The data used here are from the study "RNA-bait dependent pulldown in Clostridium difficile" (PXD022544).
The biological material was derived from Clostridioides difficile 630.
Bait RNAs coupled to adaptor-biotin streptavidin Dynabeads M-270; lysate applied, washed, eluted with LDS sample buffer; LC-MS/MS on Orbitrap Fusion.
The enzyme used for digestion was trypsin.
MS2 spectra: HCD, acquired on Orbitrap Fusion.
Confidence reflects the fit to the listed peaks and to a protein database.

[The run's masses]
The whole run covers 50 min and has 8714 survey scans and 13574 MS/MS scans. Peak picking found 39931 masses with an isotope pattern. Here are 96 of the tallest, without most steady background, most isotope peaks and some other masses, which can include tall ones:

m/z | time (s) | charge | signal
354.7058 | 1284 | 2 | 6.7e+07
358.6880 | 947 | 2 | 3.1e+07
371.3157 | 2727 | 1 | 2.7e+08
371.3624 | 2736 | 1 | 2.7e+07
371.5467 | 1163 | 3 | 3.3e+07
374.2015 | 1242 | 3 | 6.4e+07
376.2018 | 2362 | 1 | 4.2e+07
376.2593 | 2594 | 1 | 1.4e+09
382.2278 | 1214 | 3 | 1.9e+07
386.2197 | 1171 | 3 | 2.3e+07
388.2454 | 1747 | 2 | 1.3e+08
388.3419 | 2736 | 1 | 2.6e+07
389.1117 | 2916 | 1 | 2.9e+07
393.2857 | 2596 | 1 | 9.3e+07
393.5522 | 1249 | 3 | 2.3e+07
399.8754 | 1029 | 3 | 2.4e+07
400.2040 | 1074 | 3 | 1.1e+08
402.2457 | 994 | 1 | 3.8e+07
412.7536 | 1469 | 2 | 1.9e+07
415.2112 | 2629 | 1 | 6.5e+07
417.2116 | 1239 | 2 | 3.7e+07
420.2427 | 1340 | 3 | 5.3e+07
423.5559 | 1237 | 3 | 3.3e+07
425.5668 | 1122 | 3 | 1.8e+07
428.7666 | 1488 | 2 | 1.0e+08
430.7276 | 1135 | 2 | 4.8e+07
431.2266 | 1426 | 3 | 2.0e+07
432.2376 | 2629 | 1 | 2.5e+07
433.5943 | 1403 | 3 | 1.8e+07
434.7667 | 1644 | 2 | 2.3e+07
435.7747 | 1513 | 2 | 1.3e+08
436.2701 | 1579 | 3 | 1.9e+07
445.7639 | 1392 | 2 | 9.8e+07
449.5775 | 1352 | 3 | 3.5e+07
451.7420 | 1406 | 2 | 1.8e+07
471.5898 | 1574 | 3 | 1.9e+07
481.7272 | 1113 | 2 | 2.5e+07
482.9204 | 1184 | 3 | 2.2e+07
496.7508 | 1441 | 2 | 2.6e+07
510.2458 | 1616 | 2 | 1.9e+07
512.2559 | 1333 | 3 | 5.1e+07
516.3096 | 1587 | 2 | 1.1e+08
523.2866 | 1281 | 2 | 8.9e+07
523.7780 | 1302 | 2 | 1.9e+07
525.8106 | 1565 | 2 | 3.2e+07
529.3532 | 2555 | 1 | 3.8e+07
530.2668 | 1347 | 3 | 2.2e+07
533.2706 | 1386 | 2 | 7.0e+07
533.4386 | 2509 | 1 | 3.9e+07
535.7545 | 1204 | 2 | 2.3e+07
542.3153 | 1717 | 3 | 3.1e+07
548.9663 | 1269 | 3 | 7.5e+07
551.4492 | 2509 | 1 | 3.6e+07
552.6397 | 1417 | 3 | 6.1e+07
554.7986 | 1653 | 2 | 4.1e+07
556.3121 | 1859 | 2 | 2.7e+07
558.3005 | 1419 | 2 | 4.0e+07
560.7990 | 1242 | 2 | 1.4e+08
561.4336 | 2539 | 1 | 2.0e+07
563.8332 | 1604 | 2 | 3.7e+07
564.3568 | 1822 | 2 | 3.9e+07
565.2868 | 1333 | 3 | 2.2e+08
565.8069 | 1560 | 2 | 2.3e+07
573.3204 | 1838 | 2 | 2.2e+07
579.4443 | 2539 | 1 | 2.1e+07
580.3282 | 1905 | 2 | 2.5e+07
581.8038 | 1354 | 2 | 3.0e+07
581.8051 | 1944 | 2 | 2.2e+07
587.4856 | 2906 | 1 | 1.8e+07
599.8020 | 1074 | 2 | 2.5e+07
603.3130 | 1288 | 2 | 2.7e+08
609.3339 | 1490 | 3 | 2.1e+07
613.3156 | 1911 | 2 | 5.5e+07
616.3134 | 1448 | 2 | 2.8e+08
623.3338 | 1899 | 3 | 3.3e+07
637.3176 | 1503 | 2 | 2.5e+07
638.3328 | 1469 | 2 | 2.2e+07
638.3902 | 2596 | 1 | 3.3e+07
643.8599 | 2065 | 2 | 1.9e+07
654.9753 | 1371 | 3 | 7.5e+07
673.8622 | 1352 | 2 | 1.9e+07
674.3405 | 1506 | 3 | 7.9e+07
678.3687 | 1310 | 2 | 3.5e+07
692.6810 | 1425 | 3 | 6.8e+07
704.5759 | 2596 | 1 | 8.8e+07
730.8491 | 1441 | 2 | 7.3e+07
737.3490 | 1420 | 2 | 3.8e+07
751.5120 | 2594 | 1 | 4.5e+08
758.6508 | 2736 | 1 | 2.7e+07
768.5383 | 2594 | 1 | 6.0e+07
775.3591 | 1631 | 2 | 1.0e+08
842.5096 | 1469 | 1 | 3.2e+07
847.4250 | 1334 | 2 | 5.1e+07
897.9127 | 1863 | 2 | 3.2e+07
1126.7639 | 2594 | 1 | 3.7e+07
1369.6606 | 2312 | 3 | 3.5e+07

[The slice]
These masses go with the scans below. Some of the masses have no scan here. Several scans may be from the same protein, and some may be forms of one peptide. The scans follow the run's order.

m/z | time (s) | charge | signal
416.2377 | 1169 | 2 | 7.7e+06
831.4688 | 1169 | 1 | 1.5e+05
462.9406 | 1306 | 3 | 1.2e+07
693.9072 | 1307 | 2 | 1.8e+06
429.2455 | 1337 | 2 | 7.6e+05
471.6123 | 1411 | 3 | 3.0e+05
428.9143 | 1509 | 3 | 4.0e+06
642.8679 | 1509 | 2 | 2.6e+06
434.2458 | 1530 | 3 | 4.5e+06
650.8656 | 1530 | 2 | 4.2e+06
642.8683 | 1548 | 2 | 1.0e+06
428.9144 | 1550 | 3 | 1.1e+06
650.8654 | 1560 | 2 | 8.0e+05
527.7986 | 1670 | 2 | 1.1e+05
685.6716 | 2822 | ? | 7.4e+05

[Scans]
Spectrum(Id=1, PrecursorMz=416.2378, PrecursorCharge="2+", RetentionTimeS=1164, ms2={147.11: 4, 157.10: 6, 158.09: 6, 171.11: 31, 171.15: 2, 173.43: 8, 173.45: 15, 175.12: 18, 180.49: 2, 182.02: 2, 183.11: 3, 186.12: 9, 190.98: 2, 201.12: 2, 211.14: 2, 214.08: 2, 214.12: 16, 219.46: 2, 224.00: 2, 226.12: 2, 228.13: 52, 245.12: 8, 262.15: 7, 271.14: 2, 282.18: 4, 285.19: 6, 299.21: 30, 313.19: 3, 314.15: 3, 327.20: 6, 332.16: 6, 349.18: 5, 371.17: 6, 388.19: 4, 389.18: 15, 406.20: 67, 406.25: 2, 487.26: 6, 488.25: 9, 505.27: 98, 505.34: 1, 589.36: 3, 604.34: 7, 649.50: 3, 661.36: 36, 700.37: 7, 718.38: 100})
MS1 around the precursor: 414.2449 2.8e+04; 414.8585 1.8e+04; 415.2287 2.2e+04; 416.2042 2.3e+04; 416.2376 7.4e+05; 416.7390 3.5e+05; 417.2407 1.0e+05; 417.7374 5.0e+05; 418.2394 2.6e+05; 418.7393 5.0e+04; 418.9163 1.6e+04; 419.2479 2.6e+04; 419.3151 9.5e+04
Possible identities:
  LGGVVGSSR 99%
Assignments: 175.12 y1, 262.15 y2, 349.18 y3, 406.20 y4, 505.27 y5, 604.34 y6, 661.36 y7, 718.38 y8, 171.11 b2, 228.13 b3, 327.20 b4, 158.09 y1-NH3, 245.12 y2-NH3, 332.16 y3-NH3, 388.19 y4-H2O, 389.18 y4-NH3, 487.26 y5-H2O, 488.25 y5-NH3, 700.37 y8-H2O, 299.21 a4, 157.10 internal GV, 214.12 internal GGV, 313.19 internal GGVV

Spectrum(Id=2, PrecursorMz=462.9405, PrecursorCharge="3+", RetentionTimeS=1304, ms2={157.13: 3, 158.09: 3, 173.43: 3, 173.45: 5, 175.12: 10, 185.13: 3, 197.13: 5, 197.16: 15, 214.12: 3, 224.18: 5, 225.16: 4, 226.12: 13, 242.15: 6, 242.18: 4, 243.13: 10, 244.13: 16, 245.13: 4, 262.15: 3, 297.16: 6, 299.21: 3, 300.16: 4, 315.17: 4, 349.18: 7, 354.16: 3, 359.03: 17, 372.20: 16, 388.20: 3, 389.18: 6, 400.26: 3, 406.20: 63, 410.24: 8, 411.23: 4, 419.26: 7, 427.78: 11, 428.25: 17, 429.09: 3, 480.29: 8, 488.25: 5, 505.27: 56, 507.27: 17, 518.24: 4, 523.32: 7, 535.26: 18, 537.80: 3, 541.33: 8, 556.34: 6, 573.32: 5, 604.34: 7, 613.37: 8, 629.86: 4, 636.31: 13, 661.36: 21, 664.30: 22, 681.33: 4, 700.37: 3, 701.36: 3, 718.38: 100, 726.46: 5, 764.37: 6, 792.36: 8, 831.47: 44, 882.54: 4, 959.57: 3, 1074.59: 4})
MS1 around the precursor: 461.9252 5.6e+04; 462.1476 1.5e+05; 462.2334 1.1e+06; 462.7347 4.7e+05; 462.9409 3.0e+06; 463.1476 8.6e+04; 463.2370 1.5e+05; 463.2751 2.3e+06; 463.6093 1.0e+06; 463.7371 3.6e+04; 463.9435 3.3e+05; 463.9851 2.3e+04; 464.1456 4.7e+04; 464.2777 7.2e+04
Compared with scan 1, this peptide measures about 555.34 Da heavier. Shared peaks include that scan's y1, y2, y3, y4, y5, y6, y7 and y8. Shifted by that mass: that scan's b2 to 726.46 (b7 here), b4 to 882.54 (b9 here).
Possible identities:
  KLADKLGGVVGSSR 99%
Assignments: 175.12 y1, 262.15 y2, 349.18 y3, 406.20 y4, 505.27 y5, 604.34 y6, 661.36 y7, 718.38 y8, 831.47 y9, 959.57 y10, 480.29 y10 2+, 1074.59 y11, 537.80 y11 2+, 573.32 y12 2+, 629.86 y13 2+, 242.18 b2, 428.25 b4, 556.34 b5, 726.46 b7, 882.54 b9, 158.09 y1-NH3, 245.13 y2-NH3, 388.20 y4-H2O, 389.18 y4-NH3, 488.25 y5-NH3, 700.37 y8-H2O, 701.36 y8-NH3, 224.18 b2-H2O, 225.16 b2-NH3, 410.24 b4-H2O, 411.23 b4-NH3, 400.26 a4, 157.13 internal LA-CO, 185.13 internal LA, 214.12 internal GGV, 244.13 internal DK, 299.21 internal KLG, 300.16 internal LAD, 315.17 internal ADK

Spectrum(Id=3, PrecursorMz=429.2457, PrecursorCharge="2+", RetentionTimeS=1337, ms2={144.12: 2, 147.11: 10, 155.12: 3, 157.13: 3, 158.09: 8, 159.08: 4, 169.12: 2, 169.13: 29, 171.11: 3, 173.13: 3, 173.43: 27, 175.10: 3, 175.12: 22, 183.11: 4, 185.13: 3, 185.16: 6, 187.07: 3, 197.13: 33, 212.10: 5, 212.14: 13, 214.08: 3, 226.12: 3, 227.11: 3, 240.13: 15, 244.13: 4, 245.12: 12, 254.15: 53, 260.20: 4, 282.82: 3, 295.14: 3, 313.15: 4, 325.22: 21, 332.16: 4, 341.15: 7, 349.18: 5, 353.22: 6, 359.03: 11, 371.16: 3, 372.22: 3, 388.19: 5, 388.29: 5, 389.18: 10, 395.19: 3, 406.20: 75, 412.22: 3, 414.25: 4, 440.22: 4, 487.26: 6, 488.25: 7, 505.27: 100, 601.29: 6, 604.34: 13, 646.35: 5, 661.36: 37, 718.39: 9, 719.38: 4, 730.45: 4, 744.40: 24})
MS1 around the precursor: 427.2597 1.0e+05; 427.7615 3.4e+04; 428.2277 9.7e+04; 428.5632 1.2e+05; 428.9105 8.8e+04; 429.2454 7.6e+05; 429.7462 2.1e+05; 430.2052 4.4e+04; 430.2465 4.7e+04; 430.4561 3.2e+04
Compared with scan 1, the neutral mass is about 26.02 Da heavier. Recurring here: scan 1's y1, y3, y4, y5, y6, y7 and y8. Shifted by that mass: that scan's b2 to 197.13, b3 to 254.15, b4 to 353.22.
Possible identities:
  (+26.02)-LGGVVGSSR 90%
Assignments: 175.12 y1, 349.18 y3, 406.20 y4, 505.27 y5, 604.34 y6, 661.36 y7, 718.39 y8, 197.13 b2, 254.15 b3, 353.22 b4, 158.09 y1-NH3, 245.12 y2-NH3, 332.16 y3-NH3, 388.19 y4-H2O, 389.18 y4-NH3, 487.26 y5-H2O, 488.25 y5-NH3, 169.13 a2, 325.22 a4, 226.12 internal VGS-H2O, 244.13 internal VGS

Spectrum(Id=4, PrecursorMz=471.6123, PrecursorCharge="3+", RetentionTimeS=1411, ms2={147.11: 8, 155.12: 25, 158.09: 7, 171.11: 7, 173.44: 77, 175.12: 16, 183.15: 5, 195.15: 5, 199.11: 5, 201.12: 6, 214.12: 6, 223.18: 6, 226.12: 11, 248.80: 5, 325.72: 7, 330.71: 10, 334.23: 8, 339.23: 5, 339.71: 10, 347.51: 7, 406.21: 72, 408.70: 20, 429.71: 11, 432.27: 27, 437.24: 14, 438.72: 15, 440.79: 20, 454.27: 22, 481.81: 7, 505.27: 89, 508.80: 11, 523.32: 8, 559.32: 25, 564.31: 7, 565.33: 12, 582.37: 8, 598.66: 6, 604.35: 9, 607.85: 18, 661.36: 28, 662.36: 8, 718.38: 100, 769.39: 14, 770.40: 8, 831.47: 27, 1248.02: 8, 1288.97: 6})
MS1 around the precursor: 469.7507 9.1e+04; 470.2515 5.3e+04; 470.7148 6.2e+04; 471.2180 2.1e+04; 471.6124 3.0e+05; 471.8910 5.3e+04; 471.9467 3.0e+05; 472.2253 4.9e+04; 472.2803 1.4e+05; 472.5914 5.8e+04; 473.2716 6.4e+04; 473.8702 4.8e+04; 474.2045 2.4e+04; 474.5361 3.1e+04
Against scan 2, this peptide measures about 26.02 Da heavier. Recurring here: that scan's y1, y4, y5, y6, y7, y8 and y9. Shifted by that mass: scan 2's b4 to 454.27, b5 to 582.37.
Possible identities:
  (+26.02)-KLADKLGGVVGSSR 90%
Assignments: 175.12 y1, 406.21 y4, 505.27 y5, 604.35 y6, 661.36 y7, 718.38 y8, 831.47 y9, 155.12 b1, 454.27 b4, 582.37 b5, 158.09 y1-NH3, 564.31 y12-H2O 2+, 437.24 b4-NH3, 565.33 b5-NH3, 339.71 b6-NH3 2+, 171.11 internal LG, 214.12 internal GGV

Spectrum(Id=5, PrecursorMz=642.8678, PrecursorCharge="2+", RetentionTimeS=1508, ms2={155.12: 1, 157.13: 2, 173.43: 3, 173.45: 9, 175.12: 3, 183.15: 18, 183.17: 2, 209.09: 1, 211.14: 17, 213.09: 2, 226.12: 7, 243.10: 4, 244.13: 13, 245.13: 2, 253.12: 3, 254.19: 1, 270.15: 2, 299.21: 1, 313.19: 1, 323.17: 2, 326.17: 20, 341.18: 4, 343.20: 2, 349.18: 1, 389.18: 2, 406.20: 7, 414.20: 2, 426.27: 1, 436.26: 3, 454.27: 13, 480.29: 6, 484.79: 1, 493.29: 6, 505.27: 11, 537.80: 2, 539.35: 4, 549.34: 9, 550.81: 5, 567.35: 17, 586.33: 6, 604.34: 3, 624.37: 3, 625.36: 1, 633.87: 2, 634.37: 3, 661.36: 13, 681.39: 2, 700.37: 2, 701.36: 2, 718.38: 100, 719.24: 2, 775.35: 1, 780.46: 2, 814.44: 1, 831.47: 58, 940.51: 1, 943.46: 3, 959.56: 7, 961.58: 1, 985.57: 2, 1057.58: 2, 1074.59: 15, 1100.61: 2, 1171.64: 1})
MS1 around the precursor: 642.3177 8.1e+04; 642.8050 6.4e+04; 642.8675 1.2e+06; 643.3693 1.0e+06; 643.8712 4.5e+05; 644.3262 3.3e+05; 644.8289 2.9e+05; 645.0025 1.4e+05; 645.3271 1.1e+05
Possible identities: unknown

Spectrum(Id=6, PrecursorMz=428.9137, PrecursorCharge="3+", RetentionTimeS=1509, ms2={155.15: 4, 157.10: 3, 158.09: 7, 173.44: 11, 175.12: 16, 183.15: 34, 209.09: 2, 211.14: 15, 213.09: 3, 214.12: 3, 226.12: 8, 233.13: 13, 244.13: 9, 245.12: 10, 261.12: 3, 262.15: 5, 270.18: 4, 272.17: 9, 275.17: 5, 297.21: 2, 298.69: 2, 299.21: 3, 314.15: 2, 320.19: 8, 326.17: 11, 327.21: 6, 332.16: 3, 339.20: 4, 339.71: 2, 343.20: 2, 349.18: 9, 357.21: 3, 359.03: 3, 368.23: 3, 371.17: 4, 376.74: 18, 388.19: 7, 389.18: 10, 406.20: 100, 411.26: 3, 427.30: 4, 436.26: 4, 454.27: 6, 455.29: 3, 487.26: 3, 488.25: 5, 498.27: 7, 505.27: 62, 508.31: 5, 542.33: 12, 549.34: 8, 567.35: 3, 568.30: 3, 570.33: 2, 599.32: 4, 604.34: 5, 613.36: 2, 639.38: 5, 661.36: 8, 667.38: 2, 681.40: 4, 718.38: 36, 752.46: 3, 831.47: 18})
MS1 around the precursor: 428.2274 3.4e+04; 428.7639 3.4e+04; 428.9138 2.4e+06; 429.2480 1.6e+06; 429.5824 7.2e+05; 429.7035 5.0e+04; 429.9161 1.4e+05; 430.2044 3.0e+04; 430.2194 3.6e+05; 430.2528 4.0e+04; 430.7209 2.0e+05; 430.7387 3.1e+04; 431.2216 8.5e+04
Against scan 4, this peptide measures about 128.10 Da lighter. Shared peaks include that scan's y1, y4, y5, y6, y7, y8 and y9. Moved by the same mass: scan 4's b4 to 326.17 (b3 here), b5 to 454.27 (b4 here).
Possible identities:
  (+26.02)-LADKLGGVVGSSR 90%
Assignments: 175.12 y1, 262.15 y2, 349.18 y3, 406.20 y4, 505.27 y5, 604.34 y6, 661.36 y7, 718.38 y8, 831.47 y9, 211.14 b2, 326.17 b3, 454.27 b4, 567.35 b5, 681.40 b7, 158.09 y1-NH3, 245.12 y2-NH3, 332.16 y3-NH3, 388.19 y4-H2O, 389.18 y4-NH3, 487.26 y5-H2O, 488.25 y5-NH3, 436.26 b4-H2O, 549.34 b5-H2O, 275.17 b5-H2O 2+, 183.15 a2, 157.10 internal GV, 214.12 internal GGV, 244.13 internal DK, 299.21 internal KLG, 343.20 internal VVGS, 357.21 internal DKL

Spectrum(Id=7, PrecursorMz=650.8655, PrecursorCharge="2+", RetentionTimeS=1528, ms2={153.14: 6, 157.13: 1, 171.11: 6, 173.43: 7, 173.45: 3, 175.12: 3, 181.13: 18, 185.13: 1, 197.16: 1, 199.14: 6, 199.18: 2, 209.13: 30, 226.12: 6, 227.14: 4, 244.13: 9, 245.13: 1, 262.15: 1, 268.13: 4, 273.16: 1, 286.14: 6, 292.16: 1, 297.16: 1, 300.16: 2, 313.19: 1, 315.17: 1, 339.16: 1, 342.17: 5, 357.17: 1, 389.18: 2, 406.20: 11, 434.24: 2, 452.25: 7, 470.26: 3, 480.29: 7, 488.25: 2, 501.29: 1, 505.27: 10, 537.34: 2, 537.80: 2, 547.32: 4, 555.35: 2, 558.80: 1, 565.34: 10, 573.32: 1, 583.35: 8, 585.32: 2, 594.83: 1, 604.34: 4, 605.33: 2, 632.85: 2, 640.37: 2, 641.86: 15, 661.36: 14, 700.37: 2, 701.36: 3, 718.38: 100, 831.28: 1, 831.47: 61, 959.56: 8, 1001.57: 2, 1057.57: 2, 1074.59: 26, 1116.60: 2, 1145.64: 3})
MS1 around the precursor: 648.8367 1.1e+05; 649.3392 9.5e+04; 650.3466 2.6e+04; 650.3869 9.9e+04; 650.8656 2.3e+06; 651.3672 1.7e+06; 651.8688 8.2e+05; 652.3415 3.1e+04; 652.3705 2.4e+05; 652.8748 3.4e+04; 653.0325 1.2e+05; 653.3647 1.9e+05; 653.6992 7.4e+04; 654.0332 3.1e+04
Compared with scan 6, this peptide measures about 16.00 Da heavier. The peaks in common include that scan's y1, y2, y4, y5, y6, y7, y8 and y9. Moved by the same mass: scan 6's b2 to 227.14, b3 to 342.17, b4 to 470.26, b5 to 583.35.
Possible identities:
  (+42.01)-LADKLGGVVGSSR 85%
  anything else 15%
Assignments: 175.12 y1, 262.15 y2, 406.20 y4, 505.27 y5, 604.34 y6, 661.36 y7, 718.38 y8, 831.47 y9, 959.56 y10, 480.29 y10 2+, 1074.59 y11, 537.80 y11 2+, 1145.64 y12, 573.32 y12 2+, 227.14 b2, 342.17 b3, 470.26 b4, 583.35 b5, 640.37 b6, 245.13 y2-NH3, 389.18 y4-NH3, 488.25 y5-NH3, 700.37 y8-H2O, 701.36 y8-NH3, 1057.57 y11-NH3, 209.13 b2-H2O, 452.25 b4-H2O, 565.34 b5-H2O, 199.14 a2, 555.35 a5, 641.86 p-H2O 2+, 171.11 internal LG, 244.13 internal DK, 313.19 internal GGVV, 315.17 internal ADK

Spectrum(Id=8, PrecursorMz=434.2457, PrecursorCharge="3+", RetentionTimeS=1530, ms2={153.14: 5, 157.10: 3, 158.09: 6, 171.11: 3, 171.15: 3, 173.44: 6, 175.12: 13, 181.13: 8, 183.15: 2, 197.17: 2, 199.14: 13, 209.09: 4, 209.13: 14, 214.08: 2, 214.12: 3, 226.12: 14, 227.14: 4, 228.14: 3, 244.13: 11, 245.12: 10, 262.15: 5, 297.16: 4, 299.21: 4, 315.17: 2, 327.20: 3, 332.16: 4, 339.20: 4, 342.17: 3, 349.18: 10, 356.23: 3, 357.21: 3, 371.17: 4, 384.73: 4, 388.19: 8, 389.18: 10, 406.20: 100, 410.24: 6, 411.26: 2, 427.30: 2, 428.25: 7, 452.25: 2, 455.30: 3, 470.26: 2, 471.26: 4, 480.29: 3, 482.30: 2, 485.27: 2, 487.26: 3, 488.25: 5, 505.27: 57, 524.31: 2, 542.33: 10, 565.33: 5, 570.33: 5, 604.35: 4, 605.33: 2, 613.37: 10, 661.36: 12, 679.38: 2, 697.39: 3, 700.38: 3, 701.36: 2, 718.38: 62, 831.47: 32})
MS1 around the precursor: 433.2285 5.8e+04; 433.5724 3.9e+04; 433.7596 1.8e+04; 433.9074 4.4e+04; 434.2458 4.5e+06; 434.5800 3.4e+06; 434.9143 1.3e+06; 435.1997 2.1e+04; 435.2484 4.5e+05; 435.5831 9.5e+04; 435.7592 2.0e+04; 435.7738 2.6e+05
Same neutral mass as scan 7, in a different charge state and at about the same time. Recurring here: that scan's y2, y4, y5, y6, y7, y8, y9 and y10 2+.
Possible identities:
  (+42.01)-LADKLGGVVGSSR 90%
Assignments: 175.12 y1, 262.15 y2, 349.18 y3, 406.20 y4, 505.27 y5, 604.35 y6, 661.36 y7, 718.38 y8, 831.47 y9, 480.29 y10 2+, 227.14 b2, 342.17 b3, 470.26 b4, 697.39 b7, 158.09 y1-NH3, 245.12 y2-NH3, 332.16 y3-NH3, 388.19 y4-H2O, 389.18 y4-NH3, 487.26 y5-H2O, 488.25 y5-NH3, 700.38 y8-H2O, 701.36 y8-NH3, 209.13 b2-H2O, 452.25 b4-H2O, 565.33 b5-H2O, 679.38 b7-H2O, 199.14 a2, 157.10 internal GV, 171.11 internal LG, 214.12 internal GGV, 228.14 internal LGG, 244.13 internal DK, 299.21 internal KLG, 315.17 internal ADK, 327.20 internal LGGV, 356.23 internal KLGG, 357.21 internal DKL, 428.25 internal ADKL

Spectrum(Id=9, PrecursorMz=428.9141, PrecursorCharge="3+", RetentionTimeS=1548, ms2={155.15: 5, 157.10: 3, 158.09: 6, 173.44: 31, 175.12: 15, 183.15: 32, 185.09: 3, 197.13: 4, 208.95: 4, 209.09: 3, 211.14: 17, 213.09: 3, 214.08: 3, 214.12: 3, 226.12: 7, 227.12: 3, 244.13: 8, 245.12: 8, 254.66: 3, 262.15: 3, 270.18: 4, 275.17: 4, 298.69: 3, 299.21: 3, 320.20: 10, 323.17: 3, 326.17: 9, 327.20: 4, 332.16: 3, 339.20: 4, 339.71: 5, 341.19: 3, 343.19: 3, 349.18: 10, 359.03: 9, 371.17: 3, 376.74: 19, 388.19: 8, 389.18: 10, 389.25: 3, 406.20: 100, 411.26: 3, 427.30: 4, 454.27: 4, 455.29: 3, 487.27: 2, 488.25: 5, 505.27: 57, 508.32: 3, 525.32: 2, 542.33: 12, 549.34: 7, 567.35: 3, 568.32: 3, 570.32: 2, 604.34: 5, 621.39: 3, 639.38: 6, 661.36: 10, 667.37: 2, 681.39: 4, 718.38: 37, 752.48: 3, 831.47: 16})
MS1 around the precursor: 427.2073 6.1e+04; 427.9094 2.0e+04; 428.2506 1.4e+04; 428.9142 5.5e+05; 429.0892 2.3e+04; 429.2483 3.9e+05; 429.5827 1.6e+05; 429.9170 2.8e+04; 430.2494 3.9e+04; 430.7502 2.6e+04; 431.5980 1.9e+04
Same precursor as scan 6. The peaks in common include that scan's y2, y3, y4, y5, y6, y7, y8 and y9.
Possible identities:
  (+26.02)-LADKLGGVVGSSR 90%
Assignments: 175.12 y1, 262.15 y2, 349.18 y3, 406.20 y4, 505.27 y5, 604.34 y6, 661.36 y7, 718.38 y8, 831.47 y9, 211.14 b2, 326.17 b3, 454.27 b4, 567.35 b5, 681.39 b7, 158.09 y1-NH3, 245.12 y2-NH3, 332.16 y3-NH3, 388.19 y4-H2O, 389.18 y4-NH3, 487.27 y5-H2O, 488.25 y5-NH3, 549.34 b5-H2O, 275.17 b5-H2O 2+, 183.15 a2, 157.10 internal GV, 214.12 internal GGV, 244.13 internal DK, 299.21 internal KLG, 327.20 internal LGGV, 343.19 internal VVGS

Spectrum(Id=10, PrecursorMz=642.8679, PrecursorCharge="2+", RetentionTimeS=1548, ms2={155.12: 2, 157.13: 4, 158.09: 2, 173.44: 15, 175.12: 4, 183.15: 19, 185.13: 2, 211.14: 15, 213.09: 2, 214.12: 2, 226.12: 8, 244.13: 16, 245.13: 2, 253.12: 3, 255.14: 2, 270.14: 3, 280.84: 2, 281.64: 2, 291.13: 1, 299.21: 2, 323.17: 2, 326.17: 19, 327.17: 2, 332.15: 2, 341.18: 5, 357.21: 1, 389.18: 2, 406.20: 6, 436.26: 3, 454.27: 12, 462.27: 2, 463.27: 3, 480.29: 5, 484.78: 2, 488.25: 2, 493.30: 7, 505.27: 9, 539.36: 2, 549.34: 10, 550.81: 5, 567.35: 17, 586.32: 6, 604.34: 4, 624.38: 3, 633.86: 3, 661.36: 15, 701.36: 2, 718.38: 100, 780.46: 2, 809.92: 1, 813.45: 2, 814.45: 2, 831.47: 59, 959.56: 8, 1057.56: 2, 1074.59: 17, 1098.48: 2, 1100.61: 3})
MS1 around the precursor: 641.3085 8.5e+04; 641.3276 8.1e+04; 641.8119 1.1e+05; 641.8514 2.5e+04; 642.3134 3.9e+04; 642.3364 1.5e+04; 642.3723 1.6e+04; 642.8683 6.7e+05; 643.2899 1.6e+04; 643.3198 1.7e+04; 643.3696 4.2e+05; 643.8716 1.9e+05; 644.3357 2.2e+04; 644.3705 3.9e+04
The same neutral mass and time as scan 6, whose b4, b5, y4, y5, y6, y7, y8 and y9 recur. So it is probably the same peptide, although on its own this scan gives no match.
Possible identities: none found

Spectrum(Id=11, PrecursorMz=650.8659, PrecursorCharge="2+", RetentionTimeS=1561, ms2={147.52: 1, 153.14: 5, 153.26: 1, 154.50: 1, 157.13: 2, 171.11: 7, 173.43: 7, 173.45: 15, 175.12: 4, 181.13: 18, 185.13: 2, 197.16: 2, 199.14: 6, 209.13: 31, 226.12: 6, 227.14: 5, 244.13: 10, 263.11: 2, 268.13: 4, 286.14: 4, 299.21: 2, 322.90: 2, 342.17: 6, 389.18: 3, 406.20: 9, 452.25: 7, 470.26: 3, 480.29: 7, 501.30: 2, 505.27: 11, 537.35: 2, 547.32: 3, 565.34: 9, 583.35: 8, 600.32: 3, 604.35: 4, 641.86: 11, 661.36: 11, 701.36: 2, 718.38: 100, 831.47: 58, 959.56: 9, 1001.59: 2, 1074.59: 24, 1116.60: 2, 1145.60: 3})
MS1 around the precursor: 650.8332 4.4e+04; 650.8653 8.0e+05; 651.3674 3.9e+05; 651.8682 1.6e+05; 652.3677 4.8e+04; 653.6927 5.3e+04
Same precursor as scan 7. Recurring here: that scan's y5, y6, y7, y8, y9, y10, y10 2+ and y11.
Possible identities:
  (+42.01)-LADKLGGVVGSSR 80%
  anything else 20%
Assignments: 175.12 y1, 406.20 y4, 505.27 y5, 604.35 y6, 661.36 y7, 718.38 y8, 831.47 y9, 959.56 y10, 480.29 y10 2+, 1074.59 y11, 227.14 b2, 342.17 b3, 470.26 b4, 583.35 b5, 389.18 y4-NH3, 701.36 y8-NH3, 209.13 b2-H2O, 452.25 b4-H2O, 565.34 b5-H2O, 199.14 a2, 641.86 p-H2O 2+, 171.11 internal LG, 244.13 internal DK, 299.21 internal KLG

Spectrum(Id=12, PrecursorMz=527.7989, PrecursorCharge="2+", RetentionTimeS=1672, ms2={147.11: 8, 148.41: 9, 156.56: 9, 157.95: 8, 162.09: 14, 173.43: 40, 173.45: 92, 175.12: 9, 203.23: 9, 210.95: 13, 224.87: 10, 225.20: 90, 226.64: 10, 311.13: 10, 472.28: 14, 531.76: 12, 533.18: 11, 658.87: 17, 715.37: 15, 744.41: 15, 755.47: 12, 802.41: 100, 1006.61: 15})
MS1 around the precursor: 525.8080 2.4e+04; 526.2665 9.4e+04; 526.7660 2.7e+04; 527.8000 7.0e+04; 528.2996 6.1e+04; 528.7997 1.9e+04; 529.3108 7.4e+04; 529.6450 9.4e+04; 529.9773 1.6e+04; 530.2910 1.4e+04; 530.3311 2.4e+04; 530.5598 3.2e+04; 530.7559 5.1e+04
Possible identities: unknown

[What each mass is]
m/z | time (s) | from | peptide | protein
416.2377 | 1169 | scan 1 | LGGVVGSSR | etfA1
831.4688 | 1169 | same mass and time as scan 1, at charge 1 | LGGVVGSSR | etfA1
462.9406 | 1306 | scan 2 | KLADKLGGVVGSSR | etfA1
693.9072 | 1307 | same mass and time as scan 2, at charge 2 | KLADKLGGVVGSSR | etfA1
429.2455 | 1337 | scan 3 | (+26.02)-LGGVVGSSR | etfA1
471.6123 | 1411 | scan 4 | (+26.02)-KLADKLGGVVGSSR | etfA1
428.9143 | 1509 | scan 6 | (+26.02)-LADKLGGVVGSSR | etfA1
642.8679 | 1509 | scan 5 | unlabelled | -
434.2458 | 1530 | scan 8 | (+42.01)-LADKLGGVVGSSR | etfA1
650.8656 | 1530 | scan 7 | (+42.01)-LADKLGGVVGSSR | etfA1
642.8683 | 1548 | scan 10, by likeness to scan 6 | (+26.02)-LADKLGGVVGSSR | etfA1
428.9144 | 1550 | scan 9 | (+26.02)-LADKLGGVVGSSR | etfA1
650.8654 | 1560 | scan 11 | (+42.01)-LADKLGGVVGSSR (uncertain) | etfA1, if the peptide is right
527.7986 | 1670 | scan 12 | unlabelled | -
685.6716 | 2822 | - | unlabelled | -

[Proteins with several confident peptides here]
- Scans 1, 2, 3, 4, 6, 7, 8 and 9: 3 peptides of Alpha-subunit of electron transfer flavoprotein (etfA1, Q188I8). These scans cover residues 239-252 of its 345 residues. Scan 11 may belong here too.